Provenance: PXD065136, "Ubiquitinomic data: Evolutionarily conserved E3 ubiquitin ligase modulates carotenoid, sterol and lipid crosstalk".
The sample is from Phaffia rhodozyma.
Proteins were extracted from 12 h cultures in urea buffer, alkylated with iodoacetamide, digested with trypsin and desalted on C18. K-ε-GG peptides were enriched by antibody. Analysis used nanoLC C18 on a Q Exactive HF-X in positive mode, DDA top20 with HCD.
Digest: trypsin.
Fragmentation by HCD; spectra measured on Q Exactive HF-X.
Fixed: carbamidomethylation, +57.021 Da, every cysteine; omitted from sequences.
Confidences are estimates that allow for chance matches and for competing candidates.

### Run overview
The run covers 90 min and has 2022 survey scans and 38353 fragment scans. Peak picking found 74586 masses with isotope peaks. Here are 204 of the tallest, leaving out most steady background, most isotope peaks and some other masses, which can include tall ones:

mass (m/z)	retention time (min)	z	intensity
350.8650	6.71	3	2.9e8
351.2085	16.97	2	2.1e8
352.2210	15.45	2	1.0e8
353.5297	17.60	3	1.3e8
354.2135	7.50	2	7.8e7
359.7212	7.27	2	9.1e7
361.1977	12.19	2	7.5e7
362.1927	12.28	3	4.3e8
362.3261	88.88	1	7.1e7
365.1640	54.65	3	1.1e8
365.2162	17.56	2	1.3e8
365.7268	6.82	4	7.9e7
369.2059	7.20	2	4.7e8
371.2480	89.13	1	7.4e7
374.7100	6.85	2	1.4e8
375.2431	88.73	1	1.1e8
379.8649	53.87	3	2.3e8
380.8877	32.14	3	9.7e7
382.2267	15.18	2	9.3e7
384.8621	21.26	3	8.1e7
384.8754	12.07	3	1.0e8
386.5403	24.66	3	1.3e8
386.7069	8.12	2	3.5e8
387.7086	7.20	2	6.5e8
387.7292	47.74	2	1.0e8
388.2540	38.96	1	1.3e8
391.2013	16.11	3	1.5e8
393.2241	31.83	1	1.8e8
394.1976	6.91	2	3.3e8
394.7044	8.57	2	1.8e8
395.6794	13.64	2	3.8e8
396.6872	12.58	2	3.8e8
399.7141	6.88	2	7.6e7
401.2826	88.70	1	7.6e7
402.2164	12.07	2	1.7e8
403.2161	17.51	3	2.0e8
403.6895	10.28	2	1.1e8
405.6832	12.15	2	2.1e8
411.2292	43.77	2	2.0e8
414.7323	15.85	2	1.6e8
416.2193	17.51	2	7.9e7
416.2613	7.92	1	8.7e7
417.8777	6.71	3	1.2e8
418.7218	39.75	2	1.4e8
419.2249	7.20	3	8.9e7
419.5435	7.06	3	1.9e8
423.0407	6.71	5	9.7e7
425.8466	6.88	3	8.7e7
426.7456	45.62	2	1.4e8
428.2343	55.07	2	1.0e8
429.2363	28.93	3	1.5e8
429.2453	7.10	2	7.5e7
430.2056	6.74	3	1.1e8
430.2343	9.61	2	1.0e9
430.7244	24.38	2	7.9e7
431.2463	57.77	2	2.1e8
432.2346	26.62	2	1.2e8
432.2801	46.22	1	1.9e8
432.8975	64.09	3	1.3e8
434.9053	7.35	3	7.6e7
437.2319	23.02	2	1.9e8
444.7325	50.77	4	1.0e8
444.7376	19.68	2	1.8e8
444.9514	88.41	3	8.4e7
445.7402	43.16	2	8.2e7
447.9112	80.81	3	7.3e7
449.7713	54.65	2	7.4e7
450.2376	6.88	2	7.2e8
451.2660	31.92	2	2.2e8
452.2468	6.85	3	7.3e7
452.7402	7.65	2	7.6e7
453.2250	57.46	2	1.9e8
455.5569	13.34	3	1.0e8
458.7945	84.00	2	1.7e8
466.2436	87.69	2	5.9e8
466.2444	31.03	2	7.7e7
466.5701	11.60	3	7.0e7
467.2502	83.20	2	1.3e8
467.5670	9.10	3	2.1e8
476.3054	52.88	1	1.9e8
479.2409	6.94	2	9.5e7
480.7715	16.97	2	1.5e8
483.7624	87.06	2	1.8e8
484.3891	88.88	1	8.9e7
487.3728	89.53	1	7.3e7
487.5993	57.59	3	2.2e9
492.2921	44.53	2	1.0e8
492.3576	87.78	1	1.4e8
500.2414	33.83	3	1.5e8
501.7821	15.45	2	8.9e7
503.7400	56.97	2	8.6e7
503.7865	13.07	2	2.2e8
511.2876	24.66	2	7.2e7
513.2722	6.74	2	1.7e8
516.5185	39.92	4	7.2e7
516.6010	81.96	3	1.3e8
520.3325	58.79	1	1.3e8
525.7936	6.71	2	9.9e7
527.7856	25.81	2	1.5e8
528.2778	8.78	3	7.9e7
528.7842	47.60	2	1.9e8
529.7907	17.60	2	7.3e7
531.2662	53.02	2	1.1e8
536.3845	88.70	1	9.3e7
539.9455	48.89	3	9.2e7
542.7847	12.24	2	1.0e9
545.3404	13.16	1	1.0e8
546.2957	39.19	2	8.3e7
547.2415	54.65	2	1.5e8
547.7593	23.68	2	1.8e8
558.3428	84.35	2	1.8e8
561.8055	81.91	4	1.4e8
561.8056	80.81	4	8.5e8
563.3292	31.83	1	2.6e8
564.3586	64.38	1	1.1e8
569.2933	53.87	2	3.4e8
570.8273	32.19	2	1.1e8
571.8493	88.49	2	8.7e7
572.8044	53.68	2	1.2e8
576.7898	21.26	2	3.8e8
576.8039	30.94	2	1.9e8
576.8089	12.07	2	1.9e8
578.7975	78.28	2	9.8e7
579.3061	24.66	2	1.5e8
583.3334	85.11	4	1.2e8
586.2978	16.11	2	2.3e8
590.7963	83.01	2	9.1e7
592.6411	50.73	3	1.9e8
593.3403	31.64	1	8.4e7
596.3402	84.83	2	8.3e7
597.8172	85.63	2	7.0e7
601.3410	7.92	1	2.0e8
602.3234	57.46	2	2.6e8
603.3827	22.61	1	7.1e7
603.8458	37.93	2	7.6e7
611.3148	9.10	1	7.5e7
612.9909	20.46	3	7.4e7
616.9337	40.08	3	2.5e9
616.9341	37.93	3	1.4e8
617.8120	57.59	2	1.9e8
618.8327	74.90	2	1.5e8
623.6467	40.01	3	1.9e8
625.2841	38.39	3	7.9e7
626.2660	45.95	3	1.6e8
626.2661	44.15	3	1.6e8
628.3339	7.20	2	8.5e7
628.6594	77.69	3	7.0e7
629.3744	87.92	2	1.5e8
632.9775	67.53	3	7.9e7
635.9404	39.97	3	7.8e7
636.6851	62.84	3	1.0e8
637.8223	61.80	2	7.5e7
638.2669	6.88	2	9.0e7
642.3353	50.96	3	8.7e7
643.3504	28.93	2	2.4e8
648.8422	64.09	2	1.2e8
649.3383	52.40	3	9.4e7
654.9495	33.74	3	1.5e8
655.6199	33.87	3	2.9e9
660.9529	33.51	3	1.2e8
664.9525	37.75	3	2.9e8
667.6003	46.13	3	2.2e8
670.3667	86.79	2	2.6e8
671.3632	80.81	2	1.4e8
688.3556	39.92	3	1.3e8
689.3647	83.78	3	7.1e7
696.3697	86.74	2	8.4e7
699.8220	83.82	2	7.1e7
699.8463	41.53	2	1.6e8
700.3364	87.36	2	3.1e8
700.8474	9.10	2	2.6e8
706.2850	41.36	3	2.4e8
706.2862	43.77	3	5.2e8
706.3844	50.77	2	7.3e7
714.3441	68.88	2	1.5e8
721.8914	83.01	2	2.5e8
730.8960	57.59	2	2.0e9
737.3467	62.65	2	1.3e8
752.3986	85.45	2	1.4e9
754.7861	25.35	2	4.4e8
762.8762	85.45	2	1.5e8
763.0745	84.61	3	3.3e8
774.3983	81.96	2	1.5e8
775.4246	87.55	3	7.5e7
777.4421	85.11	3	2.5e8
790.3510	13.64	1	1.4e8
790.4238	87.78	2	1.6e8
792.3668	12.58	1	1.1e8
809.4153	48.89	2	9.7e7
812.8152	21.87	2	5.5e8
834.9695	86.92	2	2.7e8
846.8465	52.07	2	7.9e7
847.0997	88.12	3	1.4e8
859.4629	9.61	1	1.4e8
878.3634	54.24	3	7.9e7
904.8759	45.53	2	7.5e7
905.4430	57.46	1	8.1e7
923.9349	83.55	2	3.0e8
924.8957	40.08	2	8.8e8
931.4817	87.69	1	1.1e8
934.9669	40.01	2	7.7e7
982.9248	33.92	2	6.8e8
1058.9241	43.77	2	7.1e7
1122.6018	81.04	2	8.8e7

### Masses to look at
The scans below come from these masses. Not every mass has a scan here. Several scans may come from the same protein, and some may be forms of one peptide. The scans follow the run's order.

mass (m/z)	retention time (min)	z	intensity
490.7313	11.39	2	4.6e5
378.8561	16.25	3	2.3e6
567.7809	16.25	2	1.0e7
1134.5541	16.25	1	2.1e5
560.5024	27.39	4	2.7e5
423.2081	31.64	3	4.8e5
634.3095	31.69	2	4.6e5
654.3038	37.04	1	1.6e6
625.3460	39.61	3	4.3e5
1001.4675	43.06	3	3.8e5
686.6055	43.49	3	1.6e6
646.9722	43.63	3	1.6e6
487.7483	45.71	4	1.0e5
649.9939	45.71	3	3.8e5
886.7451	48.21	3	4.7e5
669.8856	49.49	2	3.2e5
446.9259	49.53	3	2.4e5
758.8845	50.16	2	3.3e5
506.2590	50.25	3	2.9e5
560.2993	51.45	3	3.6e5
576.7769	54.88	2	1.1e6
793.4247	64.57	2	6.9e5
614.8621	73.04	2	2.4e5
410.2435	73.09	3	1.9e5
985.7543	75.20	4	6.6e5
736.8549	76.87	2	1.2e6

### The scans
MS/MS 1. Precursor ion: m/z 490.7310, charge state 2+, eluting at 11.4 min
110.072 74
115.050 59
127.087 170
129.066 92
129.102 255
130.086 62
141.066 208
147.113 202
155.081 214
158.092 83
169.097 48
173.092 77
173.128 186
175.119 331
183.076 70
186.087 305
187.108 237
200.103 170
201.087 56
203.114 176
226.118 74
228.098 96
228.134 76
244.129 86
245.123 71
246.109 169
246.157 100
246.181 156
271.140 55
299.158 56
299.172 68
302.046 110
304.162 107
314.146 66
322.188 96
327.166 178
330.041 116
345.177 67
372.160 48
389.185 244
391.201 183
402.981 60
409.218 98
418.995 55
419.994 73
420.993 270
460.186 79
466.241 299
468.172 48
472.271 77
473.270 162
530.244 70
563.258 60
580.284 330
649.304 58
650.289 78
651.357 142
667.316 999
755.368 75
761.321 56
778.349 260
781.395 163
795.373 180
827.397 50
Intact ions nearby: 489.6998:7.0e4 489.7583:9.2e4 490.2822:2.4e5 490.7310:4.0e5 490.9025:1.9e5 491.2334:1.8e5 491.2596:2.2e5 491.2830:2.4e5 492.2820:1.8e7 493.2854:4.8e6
Hits:
1) GGAQSNGSFR [confident]
Protein: Uncharacterized protein (A0A0F7SPW2, Phaffia rhodozyma)
Labelled peaks: 115.050 is b2, 129.066 is internal GA, 158.092 is a3, 175.119 is y1, 186.087 is b3, 200.103 is internal AQ, 314.146 is b4, 322.188 is y2, 389.185 is y7-18(2+), 409.218 is y3, 466.241 is y4, 563.258 is y5-17, 580.284 is y5, 649.304 is y6-18, 650.289 is y6-17, 667.316 is y6, 778.349 is y7-17, 795.373 is y7

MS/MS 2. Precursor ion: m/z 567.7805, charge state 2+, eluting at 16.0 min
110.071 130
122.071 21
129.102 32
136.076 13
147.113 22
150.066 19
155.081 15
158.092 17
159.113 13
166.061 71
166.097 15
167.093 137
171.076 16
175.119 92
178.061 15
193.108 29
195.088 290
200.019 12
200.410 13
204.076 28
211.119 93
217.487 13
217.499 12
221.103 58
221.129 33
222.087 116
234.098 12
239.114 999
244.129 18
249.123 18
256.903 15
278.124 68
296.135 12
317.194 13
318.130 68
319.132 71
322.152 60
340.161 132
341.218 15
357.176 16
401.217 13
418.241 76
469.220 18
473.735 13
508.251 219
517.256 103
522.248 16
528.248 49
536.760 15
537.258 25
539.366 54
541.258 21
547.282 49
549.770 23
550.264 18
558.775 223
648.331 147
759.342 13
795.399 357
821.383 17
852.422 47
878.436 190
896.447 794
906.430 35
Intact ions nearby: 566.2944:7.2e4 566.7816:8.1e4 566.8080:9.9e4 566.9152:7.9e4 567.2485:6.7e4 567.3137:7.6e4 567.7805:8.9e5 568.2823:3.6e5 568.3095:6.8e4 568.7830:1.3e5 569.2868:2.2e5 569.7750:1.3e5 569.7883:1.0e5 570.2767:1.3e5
Hits:
1) THTFTETAAR [confident]
Protein: Rna-binding domain-containing protein (A0A0F7SK99, Phaffia rhodozyma)
Labelled peaks: 110.071 is immonium H, 158.092 is y1-17, 175.119 is y1, 211.119 is a2, 221.103 is b2-18, 221.129 is internal TF-28, 239.114 is b2, 244.129 is internal TAA, 249.123 is internal TF, 317.194 is y3, 322.152 is b3-18, 340.161 is b3, 401.217 is y4-17, 418.241 is y4, 469.220 is b4-18, 508.251 is y9-18(2+), 517.256 is y9(2+), 547.282 is y5, 558.775 is precursor-18(2+), 648.331 is y6, 795.399 is y7, 878.436 is y8-18, 896.447 is y8

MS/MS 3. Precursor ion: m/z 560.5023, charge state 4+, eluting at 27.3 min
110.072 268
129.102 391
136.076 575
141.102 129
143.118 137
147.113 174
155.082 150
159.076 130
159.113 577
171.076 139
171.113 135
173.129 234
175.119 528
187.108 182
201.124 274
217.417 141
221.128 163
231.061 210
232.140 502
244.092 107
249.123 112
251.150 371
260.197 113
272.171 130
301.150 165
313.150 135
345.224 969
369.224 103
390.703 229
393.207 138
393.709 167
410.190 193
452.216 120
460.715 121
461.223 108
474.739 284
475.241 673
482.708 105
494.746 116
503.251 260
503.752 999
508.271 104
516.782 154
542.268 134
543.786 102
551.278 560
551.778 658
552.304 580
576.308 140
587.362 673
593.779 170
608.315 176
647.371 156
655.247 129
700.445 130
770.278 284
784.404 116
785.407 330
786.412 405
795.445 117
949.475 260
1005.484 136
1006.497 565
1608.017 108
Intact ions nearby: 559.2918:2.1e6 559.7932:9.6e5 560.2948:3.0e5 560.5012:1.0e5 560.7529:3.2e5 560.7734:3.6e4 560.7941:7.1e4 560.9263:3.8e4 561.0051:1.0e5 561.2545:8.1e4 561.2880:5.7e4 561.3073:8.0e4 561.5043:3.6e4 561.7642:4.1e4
Hits:
1) SVHHEGTTDDDDDDLK[GG]LGR [confident]
Protein: Amino acid transporter protein (A0A0F7SXD8, Phaffia rhodozyma)
Labelled peaks: 110.072 is immonium H, 159.113 is a2, 175.119 is y1, 187.108 is b2, 232.140 is y2, 345.224 is y3, 461.223 is b4, 482.708 is b9(2+), 587.362 is y4, 655.247 is b12(2+), 700.445 is y5, 770.278 is b14(2+)

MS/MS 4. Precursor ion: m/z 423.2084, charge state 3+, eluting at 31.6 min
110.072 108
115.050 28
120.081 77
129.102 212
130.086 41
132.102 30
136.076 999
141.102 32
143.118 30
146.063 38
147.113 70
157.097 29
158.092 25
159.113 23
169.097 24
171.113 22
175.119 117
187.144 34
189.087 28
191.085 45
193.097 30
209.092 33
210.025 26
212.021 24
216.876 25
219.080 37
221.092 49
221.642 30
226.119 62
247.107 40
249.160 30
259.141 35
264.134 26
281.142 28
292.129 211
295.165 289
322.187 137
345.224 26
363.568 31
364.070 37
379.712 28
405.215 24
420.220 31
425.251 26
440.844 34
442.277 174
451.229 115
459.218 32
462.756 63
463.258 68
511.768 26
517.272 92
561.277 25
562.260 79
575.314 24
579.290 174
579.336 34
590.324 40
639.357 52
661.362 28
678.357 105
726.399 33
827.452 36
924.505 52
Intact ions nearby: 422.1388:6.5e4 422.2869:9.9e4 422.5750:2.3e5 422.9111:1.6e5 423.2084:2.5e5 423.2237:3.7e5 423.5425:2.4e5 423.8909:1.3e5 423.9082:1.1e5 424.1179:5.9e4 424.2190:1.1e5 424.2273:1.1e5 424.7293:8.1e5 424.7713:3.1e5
Hits:
1) MSEK[GG]VQEFR [confident]
Protein: DNA helicase (A0A0F7SLT8, Phaffia rhodozyma)
Labelled peaks: 120.081 is immonium F, 158.092 is y1-17, 175.119 is y1, 191.085 is a2, 219.080 is b2, 226.119 is y3(2+), 281.142 is y4-18(2+), 322.187 is y2, 451.229 is y3, 459.218 is internal SEK[GG], 561.277 is y4-18, 562.260 is y4-17, 579.290 is y4, 678.357 is y5

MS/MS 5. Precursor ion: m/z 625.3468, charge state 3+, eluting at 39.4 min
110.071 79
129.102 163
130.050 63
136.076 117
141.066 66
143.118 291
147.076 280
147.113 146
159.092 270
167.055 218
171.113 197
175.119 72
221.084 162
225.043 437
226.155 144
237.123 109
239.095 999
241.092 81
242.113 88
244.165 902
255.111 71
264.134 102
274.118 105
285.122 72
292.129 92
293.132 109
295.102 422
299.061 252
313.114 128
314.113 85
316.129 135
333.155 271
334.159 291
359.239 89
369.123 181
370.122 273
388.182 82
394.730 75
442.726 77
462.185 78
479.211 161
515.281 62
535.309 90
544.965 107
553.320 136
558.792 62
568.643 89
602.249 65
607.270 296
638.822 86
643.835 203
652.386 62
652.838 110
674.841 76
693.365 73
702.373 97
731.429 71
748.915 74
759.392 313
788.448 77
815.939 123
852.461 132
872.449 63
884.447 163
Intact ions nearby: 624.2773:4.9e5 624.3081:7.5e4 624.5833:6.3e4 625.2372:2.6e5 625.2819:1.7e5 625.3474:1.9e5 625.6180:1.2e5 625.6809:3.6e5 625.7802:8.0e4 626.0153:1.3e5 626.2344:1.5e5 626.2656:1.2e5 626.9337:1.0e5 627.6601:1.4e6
Hits:
1) GLAHRPVGPSGSSTVNIPK [confident]
Protein: Uncharacterized protein (A0A0F7SPW2, Phaffia rhodozyma)
Labelled peaks: 110.071 is immonium H, 129.102 is y1-18, 143.118 is a2, 147.113 is y1, 171.113 is b2, 226.155 is y2-18, 242.113 is internal GPS, 244.165 is y2, 394.730 is b8(2+), 515.281 is b11(2+), 535.309 is b5, 544.965 is y16(3+), 568.643 is y17(3+), 643.835 is b14-18(2+), 652.838 is b14(2+), 693.365 is b15-18(2+), 702.373 is b15(2+), 731.429 is b7, 759.392 is b16(2+), 788.448 is b8, 815.939 is b17(2+), 852.461 is y17(2+)

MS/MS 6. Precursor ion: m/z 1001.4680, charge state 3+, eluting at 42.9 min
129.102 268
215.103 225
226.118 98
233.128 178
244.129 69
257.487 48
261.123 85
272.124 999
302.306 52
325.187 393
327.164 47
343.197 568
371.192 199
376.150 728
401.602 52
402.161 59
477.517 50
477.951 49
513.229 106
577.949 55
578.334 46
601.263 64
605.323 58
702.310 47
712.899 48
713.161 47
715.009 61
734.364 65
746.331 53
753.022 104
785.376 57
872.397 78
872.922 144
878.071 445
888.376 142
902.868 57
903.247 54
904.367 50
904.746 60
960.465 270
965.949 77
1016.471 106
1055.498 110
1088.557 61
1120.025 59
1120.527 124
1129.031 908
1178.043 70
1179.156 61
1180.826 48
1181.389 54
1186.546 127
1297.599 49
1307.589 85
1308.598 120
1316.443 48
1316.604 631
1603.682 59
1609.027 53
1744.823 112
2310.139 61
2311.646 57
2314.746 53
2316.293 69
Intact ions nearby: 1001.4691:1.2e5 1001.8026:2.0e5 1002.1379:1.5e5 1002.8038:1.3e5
Hits:
1) VDGVPYDPQTGEPTSQNEKPEEKSK[GG]E [tentative]
2) VDGVPYDPQTGEPTSQNEKPEEK[GG]SKE [doubtful]
Positional isomers that this scan does not fully resolve.
Protein: Phox/Bem1p (A0A0F7SRK4, Phaffia rhodozyma)
Labelled peaks (best match): 215.103 is b2, 226.118 is internal PQ, 233.128 is internal PY-28, 244.129 is a3, 261.123 is internal PY, 272.124 is b3, 327.164 is internal PQT, 343.197 is a4, 371.192 is b4, 376.150 is internal PYD, 513.229 is internal PQTGE, 601.263 is internal PYDPQ, 605.323 is y4, 702.310 is internal PYDPQT, 734.364 is y5, 746.331 is b7, 872.922 is y14(2+), 960.465 is y7, 965.949 is y16(2+), 1016.471 is y17(2+), 1088.557 is y8, 1120.025 is y19-18(2+), 1120.527 is y19-17(2+), 1129.031 is y19(2+), 1178.043 is y20-17(2+), 1186.546 is y20(2+), 1307.589 is y22-18(2+), 1316.604 is y22(2+), 1744.823 is y14

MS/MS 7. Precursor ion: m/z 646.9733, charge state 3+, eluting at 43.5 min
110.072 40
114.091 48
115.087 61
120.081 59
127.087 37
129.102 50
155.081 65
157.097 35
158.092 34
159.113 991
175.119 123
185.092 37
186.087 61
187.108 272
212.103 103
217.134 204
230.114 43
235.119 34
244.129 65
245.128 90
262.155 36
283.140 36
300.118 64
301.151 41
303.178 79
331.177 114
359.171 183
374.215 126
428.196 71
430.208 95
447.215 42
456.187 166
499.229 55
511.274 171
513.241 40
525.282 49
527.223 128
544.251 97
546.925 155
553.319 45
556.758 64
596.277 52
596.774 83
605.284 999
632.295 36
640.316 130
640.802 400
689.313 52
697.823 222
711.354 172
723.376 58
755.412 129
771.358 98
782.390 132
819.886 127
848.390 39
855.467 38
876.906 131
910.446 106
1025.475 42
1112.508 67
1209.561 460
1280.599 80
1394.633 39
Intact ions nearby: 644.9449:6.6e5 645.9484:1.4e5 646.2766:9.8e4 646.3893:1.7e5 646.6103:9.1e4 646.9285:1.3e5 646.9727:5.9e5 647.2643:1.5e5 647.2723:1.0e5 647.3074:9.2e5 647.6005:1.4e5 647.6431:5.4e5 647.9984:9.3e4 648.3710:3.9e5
Hits:
1) SVGGPFNAPSDQAAEHAQR [confident]
Protein: Rna-binding domain-containing protein (A0A0F7SK99, Phaffia rhodozyma)
Labelled peaks: 110.072 is immonium H, 120.081 is immonium F, 127.087 is internal GP-28, 129.102 is internal VG-28, 155.081 is internal GP, 157.097 is internal VG, 158.092 is y1-17, 159.113 is a2, 175.119 is y1, 185.092 is internal PS, 186.087 is internal NA, 187.108 is b2, 212.103 is internal GGP, 217.134 is internal PF-28, 244.129 is b3, 245.128 is internal PF, 283.140 is b4-18, 300.118 is internal PSD, 301.151 is b4, 303.178 is y2, 359.171 is internal PFN, 374.215 is y3, 430.208 is internal PFNA, 447.215 is y8-17(2+), 511.274 is y4, 513.241 is y9(2+), 556.758 is y10(2+), 596.277 is y11-18(2+), 596.774 is y11-17(2+), 605.284 is y11(2+), 632.295 is y12-17(2+), 640.316 is y5, 640.802 is y12(2+), 689.313 is y13-17(2+), 697.823 is y13(2+), 711.354 is y6, 771.358 is y14(2+), 782.390 is y7, 819.886 is y15(2+), 848.390 is y16(2+), 876.906 is y17(2+), 910.446 is y8, 1025.475 is y9, 1112.508 is y10, 1209.561 is y11, 1280.599 is y12, 1394.633 is y13

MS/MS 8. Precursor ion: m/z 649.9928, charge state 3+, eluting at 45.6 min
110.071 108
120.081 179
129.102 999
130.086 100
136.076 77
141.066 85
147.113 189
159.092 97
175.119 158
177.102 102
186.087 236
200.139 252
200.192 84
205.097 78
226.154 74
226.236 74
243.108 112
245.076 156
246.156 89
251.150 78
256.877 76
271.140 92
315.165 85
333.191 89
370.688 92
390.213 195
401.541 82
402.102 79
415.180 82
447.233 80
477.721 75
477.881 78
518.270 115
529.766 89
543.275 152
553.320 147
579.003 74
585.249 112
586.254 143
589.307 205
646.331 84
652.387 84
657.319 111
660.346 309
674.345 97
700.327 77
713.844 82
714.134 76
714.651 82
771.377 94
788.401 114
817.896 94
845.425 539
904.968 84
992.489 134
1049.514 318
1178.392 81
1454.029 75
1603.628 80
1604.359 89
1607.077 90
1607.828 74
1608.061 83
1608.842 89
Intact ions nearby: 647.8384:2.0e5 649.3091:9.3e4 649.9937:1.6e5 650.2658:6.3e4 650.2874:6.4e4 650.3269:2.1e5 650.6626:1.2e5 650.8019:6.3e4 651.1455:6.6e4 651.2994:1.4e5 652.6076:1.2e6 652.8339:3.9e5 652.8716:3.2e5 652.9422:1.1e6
Hits:
1) AKDEVNK[GG]GFGQAAQGWK [confident]
Protein: Phox/Bem1p (A0A0F7SRK4, Phaffia rhodozyma)
Labelled peaks: 120.081 is immonium F, 129.102 is y1-18, 130.086 is y1-17, 147.113 is y1, 159.092 is immonium W, 200.139 is b2, 271.140 is internal QAA, 315.165 is b3, 333.191 is y2, 390.213 is y3, 447.233 is internal K[GG]GF, 518.270 is y4, 543.275 is b5, 589.307 is y5, 646.331 is y11(2+), 657.319 is b6, 660.346 is y6, 771.377 is y7-17, 788.401 is y7, 845.425 is y8, 992.489 is y9, 1049.514 is y10

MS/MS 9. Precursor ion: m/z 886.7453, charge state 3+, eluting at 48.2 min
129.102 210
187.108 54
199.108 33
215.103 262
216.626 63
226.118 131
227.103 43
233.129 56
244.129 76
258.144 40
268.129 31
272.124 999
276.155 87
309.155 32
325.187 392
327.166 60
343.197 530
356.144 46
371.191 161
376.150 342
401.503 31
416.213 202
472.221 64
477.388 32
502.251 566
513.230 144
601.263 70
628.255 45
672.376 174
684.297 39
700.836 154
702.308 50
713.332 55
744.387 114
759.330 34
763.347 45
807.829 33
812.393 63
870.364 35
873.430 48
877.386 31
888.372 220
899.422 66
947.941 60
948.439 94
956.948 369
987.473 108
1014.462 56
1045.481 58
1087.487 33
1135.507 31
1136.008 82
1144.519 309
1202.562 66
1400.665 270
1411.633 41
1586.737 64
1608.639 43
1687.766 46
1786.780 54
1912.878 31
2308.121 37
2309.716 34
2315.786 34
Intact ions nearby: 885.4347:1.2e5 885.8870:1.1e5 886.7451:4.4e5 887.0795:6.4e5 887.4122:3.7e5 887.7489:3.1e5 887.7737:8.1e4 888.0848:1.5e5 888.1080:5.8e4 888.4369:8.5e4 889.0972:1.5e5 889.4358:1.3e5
Hits:
1) VDGVPYDPQTGEPTSQNEK[GG]PEEK [confident]
Protein: Phox/Bem1p (A0A0F7SRK4, Phaffia rhodozyma)
Labelled peaks: 129.102 is y1-18, 187.108 is a2, 199.108 is internal PT, 215.103 is b2, 226.118 is internal PQ, 227.103 is internal EP, 244.129 is a3, 258.144 is y2-18, 272.124 is b3, 276.155 is y2, 309.155 is internal PQT-18, 327.166 is internal PQT, 343.197 is a4, 356.144 is internal PEE, 371.191 is b4, 376.150 is internal PYD, 502.251 is y4, 513.230 is internal PQTGE, 601.263 is internal PYDPQ, 700.836 is y11(2+), 702.308 is internal PYDPQT, 744.387 is y5, 873.430 is y6, 899.422 is y15-18(2+), 947.941 is y16-18(2+), 948.439 is y16-17(2+), 956.948 is y16(2+), 987.473 is y7, 1014.462 is y17(2+), 1087.487 is y18-17(2+), 1135.507 is y19-18(2+), 1136.008 is y19-17(2+), 1144.519 is y19(2+), 1202.562 is y9, 1400.665 is y11, 1586.737 is y13, 1687.766 is y14, 1912.878 is y16

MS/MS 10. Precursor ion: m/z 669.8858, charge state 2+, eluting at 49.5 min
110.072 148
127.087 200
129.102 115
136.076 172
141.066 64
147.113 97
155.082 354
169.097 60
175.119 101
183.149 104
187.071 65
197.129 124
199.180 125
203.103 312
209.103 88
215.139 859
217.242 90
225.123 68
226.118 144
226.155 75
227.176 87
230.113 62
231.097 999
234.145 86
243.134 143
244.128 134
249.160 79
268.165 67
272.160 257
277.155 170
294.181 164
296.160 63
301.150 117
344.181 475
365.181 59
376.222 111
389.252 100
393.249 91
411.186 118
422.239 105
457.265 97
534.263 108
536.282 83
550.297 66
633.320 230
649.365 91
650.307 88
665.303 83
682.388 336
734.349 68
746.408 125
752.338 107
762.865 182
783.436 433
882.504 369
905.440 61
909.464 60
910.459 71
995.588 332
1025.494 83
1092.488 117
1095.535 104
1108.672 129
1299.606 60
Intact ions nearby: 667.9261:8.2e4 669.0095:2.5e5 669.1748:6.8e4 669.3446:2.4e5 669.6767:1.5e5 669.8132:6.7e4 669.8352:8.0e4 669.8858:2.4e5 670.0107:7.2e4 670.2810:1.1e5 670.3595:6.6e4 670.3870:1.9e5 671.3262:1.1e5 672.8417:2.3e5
Hits:
1) TEILVTPTHISK [confident]
Protein: Rna-binding domain-containing protein (A0A0F7SK99, Phaffia rhodozyma)
Labelled peaks: 110.072 is immonium H, 129.102 is y1-18, 147.113 is y1, 203.103 is a2, 231.097 is b2, 234.145 is y2, 344.181 is b3, 457.265 is b4, 536.282 is internal PTHIS, 682.388 is y6, 783.436 is y7, 882.504 is y8, 995.588 is y9, 1108.672 is y10

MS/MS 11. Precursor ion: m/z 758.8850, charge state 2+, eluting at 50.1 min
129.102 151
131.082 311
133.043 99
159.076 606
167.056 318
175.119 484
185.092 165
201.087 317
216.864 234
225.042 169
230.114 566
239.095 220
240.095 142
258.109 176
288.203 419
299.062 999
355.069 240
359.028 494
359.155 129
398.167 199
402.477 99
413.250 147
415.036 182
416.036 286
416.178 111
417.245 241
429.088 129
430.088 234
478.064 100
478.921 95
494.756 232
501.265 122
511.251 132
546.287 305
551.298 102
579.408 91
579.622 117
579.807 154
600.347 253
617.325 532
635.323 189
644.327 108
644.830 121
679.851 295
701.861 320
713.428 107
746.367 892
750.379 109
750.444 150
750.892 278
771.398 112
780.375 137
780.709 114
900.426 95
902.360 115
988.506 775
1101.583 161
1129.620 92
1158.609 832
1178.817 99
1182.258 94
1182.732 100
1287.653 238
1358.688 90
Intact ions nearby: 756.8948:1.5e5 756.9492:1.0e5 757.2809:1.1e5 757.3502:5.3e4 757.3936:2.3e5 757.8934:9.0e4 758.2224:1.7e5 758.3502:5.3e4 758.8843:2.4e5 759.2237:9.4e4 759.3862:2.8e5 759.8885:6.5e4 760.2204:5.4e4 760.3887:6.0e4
Hits:
1) SAAEGLK[GG]EAEEIR [confident]
Protein: Phox/Bem1p (A0A0F7SRK4, Phaffia rhodozyma)
Labelled peaks: 131.082 is a2, 159.076 is b2, 175.119 is y1, 201.087 is internal AE, 230.114 is b3, 240.095 is internal AEG-18, 258.109 is internal AEG, 288.203 is y2, 359.155 is b4, 398.167 is b5-18, 413.250 is internal GLK[GG], 416.178 is b5, 417.245 is y3, 494.756 is y7(2+), 511.251 is b6-18, 546.287 is y4, 551.298 is y8(2+), 579.807 is y9(2+), 617.325 is y5, 635.323 is y10-18(2+), 644.327 is y10(2+), 644.830 is y10(2+)+i, 679.851 is y11(2+), 746.367 is y6, 771.398 is b7, 988.506 is y7, 1101.583 is y8, 1158.609 is y9, 1287.653 is y10, 1358.688 is y11

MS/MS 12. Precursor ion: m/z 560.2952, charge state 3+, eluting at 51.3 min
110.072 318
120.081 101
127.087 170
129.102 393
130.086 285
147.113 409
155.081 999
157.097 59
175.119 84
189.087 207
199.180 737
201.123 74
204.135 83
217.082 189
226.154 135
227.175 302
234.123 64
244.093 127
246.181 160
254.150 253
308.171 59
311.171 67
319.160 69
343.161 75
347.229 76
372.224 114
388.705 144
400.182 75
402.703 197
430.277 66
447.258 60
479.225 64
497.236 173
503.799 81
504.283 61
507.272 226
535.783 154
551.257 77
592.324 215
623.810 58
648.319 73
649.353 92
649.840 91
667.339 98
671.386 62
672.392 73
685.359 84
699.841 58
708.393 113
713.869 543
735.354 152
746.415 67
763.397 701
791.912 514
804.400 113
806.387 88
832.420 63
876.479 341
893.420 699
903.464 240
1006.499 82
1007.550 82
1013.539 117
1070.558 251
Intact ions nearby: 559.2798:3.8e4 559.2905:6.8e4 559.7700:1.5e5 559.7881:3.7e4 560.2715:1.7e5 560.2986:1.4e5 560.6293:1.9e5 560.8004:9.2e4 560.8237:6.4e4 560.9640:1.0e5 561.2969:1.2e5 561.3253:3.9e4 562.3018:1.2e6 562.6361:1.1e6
Hits: no peptide assigned

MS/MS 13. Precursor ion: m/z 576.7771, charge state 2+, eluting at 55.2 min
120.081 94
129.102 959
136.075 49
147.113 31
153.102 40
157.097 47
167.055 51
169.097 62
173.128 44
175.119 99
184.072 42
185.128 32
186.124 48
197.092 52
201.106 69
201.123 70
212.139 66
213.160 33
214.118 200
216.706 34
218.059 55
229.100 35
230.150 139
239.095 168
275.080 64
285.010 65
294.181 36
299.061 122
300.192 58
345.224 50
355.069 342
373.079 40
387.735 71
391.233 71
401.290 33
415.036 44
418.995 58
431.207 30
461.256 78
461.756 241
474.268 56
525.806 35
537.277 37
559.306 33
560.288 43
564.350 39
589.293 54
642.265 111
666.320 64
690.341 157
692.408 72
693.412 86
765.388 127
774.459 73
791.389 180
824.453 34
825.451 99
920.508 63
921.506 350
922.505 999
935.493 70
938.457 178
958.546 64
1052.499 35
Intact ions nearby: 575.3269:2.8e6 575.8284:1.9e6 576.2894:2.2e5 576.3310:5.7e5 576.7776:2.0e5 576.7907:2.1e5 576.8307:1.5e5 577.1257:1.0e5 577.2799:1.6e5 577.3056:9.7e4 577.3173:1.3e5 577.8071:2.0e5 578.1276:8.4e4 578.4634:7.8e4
Hits:
1) GCGIVEFTNR [fairly confident]
Protein: Rna-binding domain-containing protein (A0A0F7SK99, Phaffia rhodozyma)
Labelled peaks: 120.081 is immonium F, 175.119 is y1, 218.059 is b2, 275.080 is b3, 537.277 is y4, 666.320 is y5, 765.388 is y6, 935.493 is y8

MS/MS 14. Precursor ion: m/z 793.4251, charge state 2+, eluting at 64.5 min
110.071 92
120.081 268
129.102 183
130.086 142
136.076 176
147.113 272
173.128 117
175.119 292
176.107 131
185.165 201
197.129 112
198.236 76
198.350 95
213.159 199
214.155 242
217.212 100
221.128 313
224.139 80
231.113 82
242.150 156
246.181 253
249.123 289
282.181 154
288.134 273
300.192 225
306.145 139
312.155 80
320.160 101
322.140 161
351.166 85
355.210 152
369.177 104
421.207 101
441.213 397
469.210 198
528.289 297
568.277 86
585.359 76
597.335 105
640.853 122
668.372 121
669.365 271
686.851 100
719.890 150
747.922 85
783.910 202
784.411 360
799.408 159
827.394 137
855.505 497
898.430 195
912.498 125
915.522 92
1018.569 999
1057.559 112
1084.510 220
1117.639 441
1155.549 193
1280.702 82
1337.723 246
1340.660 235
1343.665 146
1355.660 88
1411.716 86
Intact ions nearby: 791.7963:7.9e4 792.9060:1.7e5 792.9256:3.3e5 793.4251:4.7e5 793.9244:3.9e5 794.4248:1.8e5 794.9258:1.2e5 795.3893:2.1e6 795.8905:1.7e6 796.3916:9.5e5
Hits:
1) FTGYVYGGRPLEVK [confident]
Protein: Rna-binding domain-containing protein (A0A0F7SK99, Phaffia rhodozyma)
Labelled peaks: 120.081 is immonium F, 129.102 is y1-18, 130.086 is y1-17, 136.076 is immonium Y, 147.113 is y1, 221.128 is a2, 231.113 is b2-18, 246.181 is y2, 249.123 is b2, 288.134 is b3-18, 306.145 is b3, 320.160 is internal GYV, 322.140 is internal TGY, 421.207 is internal TGYV, 441.213 is a4, 469.210 is b4, 568.277 is b5, 585.359 is y5, 640.853 is y11(2+), 669.365 is y12(2+), 719.890 is y13(2+), 784.411 is precursor-18(2+), 855.505 is y8, 1018.569 is y9, 1117.639 is y10, 1280.702 is y11, 1337.723 is y12, 1340.660 is b12

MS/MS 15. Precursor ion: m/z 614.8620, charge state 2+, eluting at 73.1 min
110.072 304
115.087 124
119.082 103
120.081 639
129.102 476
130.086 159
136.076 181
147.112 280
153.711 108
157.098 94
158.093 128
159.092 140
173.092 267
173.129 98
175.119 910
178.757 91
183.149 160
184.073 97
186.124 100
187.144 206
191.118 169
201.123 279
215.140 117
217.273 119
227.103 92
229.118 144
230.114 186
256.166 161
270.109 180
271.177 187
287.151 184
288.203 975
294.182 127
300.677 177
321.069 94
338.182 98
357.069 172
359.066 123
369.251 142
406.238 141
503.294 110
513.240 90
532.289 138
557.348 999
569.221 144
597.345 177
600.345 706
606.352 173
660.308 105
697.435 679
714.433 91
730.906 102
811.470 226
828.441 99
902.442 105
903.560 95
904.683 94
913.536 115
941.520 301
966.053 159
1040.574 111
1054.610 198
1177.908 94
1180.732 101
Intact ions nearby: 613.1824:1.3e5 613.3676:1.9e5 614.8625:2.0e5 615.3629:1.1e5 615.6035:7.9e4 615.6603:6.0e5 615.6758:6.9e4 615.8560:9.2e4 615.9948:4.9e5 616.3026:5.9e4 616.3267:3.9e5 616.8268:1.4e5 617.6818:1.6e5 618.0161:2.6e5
Hits:
1) DLFRPAGAIIR [confident]
Protein: Rna-binding domain-containing protein (A0A0F7SK99, Phaffia rhodozyma)
Labelled peaks: 120.081 is immonium F, 158.093 is y1-17, 175.119 is y1, 201.123 is a2, 229.118 is b2, 271.177 is y2-17, 288.203 is y2, 532.289 is b4, 557.348 is y10(2+), 606.352 is precursor-17(2+), 697.435 is y7, 828.441 is b8, 941.520 is b9, 1054.610 is b10

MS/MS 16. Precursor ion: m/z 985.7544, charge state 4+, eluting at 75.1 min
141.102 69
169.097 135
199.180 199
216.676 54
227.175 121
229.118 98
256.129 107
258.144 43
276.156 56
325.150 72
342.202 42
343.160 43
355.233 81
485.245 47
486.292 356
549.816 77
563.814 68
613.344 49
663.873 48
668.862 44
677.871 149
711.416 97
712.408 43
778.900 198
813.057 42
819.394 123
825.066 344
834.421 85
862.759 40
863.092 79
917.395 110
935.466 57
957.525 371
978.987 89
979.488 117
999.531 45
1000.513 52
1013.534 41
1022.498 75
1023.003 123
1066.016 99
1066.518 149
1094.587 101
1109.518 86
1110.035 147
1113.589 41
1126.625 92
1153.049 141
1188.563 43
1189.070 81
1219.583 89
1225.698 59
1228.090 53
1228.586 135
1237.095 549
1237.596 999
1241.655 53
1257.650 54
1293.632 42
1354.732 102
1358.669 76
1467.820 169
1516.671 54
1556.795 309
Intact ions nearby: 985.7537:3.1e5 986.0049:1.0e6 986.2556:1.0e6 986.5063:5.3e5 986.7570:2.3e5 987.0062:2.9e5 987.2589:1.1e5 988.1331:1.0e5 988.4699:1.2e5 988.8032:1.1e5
Hits:
1) LIQNK[GG]STGGLVELPASSSSSNAQPTTYHPSSSLPIEK [confident]
Protein: Cytoplasmic Zn-finger protein BRAP2 (BRCA1 associated protein) (A0A0F7SSY1, Phaffia rhodozyma)
Labelled peaks: 141.102 is internal PA-28, 169.097 is internal PA, 199.180 is a2, 227.175 is b2, 229.118 is internal VE, 256.129 is internal PAS, 258.144 is y2-18, 276.156 is y2, 342.202 is internal LVE, 343.160 is internal PASS, 355.233 is b3, 485.245 is internal QNK[GG], 486.292 is y4, 563.814 is b10(2+), 613.344 is b11(2+), 668.862 is b12-18(2+), 677.871 is b12(2+), 711.416 is b5, 778.900 is y14(2+), 825.066 is y24(3+), 834.421 is y15-17(2+), 862.759 is y25(3+), 863.092 is y25(3+)+i, 935.466 is y17(2+), 957.525 is y9, 978.987 is y18(2+), 979.488 is y18(2+)+i, 1013.534 is b9, 1022.498 is y19(2+), 1023.003 is y19(2+)+i, 1066.016 is y20(2+), 1066.518 is y20(2+)+i, 1094.587 is y10, 1126.625 is b10, 1153.049 is y22(2+), 1188.563 is y23(2+), 1189.070 is y23(2+)+i, 1225.698 is b11, 1228.090 is y24-18(2+), 1228.586 is y24-17(2+), 1237.095 is y24(2+), 1237.596 is y24(2+)+i, 1257.650 is y11, 1293.632 is y25(2+), 1354.732 is b12, 1467.820 is b13, 1556.795 is y14

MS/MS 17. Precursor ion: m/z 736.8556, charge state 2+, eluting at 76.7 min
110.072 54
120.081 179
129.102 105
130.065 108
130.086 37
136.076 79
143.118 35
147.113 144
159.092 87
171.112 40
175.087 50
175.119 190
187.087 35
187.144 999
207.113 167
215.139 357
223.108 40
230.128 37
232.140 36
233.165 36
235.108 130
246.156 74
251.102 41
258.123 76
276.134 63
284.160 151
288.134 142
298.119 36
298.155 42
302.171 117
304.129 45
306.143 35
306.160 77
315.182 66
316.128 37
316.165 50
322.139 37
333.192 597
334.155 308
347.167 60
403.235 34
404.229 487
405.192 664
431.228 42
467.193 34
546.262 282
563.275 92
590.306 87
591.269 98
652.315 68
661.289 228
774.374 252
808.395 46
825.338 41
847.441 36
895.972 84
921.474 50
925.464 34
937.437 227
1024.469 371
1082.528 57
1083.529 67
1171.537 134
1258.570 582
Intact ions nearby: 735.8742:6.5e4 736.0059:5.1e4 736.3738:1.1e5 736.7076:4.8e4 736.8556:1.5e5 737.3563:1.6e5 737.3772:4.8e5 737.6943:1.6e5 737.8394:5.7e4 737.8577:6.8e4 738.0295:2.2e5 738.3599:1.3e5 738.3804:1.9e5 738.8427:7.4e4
Hits:
1) TISFSYIDAQGDR [confident]
Protein: Phox/Bem1p (A0A0F7SRK4, Phaffia rhodozyma)
Labelled peaks: 120.081 is immonium F, 136.076 is immonium Y, 175.119 is y1, 187.144 is a2, 207.113 is internal SF-28, 215.139 is b2, 223.108 is internal SY-28, 235.108 is internal SF, 251.102 is internal SY, 284.160 is b3-18, 302.171 is b3, 304.129 is internal SFS-18, 322.139 is internal SFS, 347.167 is y3, 431.228 is b4-18, 546.262 is y5, 661.289 is y6, 774.374 is y7, 937.437 is y8, 1024.469 is y9, 1171.537 is y10, 1258.570 is y11

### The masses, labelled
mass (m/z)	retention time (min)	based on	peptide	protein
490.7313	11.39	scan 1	GGAQSNGSFR	Uncharacterized protein (A0A0F7SPW2)
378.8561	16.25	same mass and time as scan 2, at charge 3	THTFTETAAR	Rna-binding domain-containing protein (A0A0F7SK99)
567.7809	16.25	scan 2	THTFTETAAR	Rna-binding domain-containing protein (A0A0F7SK99)
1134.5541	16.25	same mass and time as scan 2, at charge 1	THTFTETAAR	Rna-binding domain-containing protein (A0A0F7SK99)
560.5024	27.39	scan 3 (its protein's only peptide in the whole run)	SVHHEGTTDDDDDDLK[GG]LGR	Amino acid transporter protein (A0A0F7SXD8) (rests on one peptide)
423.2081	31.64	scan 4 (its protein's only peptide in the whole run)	MSEK[GG]VQEFR	DNA helicase (A0A0F7SLT8) (rests on one peptide)
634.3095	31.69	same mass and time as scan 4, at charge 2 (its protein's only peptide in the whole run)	MSEK[GG]VQEFR	DNA helicase (A0A0F7SLT8) (rests on one peptide)
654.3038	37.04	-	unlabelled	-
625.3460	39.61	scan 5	GLAHRPVGPSGSSTVNIPK	Uncharacterized protein (A0A0F7SPW2)
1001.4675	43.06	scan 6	VDGVPYDPQTGEPTSQNEKPEEKSK[GG]E (site uncertain)	Phox/Bem1p (A0A0F7SRK4)
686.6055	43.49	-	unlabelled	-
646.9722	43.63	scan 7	SVGGPFNAPSDQAAEHAQR	Rna-binding domain-containing protein (A0A0F7SK99)
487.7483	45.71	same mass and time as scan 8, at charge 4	AKDEVNK[GG]GFGQAAQGWK	Phox/Bem1p (A0A0F7SRK4)
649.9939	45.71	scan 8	AKDEVNK[GG]GFGQAAQGWK	Phox/Bem1p (A0A0F7SRK4)
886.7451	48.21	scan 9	VDGVPYDPQTGEPTSQNEK[GG]PEEK	Phox/Bem1p (A0A0F7SRK4)
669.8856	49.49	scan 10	TEILVTPTHISK	Rna-binding domain-containing protein (A0A0F7SK99)
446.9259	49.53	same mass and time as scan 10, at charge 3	TEILVTPTHISK	Rna-binding domain-containing protein (A0A0F7SK99)
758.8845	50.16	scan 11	SAAEGLK[GG]EAEEIR	Phox/Bem1p (A0A0F7SRK4)
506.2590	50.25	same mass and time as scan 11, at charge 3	SAAEGLK[GG]EAEEIR	Phox/Bem1p (A0A0F7SRK4)
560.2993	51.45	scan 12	unlabelled	-
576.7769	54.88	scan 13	GCGIVEFTNR	Rna-binding domain-containing protein (A0A0F7SK99)
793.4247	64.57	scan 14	FTGYVYGGRPLEVK	Rna-binding domain-containing protein (A0A0F7SK99)
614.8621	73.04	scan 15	DLFRPAGAIIR	Rna-binding domain-containing protein (A0A0F7SK99)
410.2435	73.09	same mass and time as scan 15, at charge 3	DLFRPAGAIIR	Rna-binding domain-containing protein (A0A0F7SK99)
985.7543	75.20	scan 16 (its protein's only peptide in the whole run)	LIQNK[GG]STGGLVELPASSSSSNAQPTTYHPSSSLPIEK	Cytoplasmic Zn-finger protein BRAP2 (BRCA1 associated protein) (A0A0F7SSY1) (rests on one peptide)
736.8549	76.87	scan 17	TISFSYIDAQGDR	Phox/Bem1p (A0A0F7SRK4)

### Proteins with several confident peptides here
- Scans 1 and 5: 2 peptides of Uncharacterized protein (A0A0F7SPW2, Phaffia rhodozyma). These scans cover residues 92-101 and 186-204 of its 429 residues.
- Scans 2, 7, 10, 13, 14 and 15: 6 peptides of Rna-binding domain-containing protein (A0A0F7SK99, Phaffia rhodozyma). These scans cover residues 101-119, 154-175, 252-262, 473-486 and 492-501 of its 506 residues.
- Scans 6, 8, 9, 11 and 17: 5 peptides of Phox/Bem1p (A0A0F7SRK4, Phaffia rhodozyma). These scans cover residues 53-65, 243-259, 271-283 and 428-453 of its 453 residues.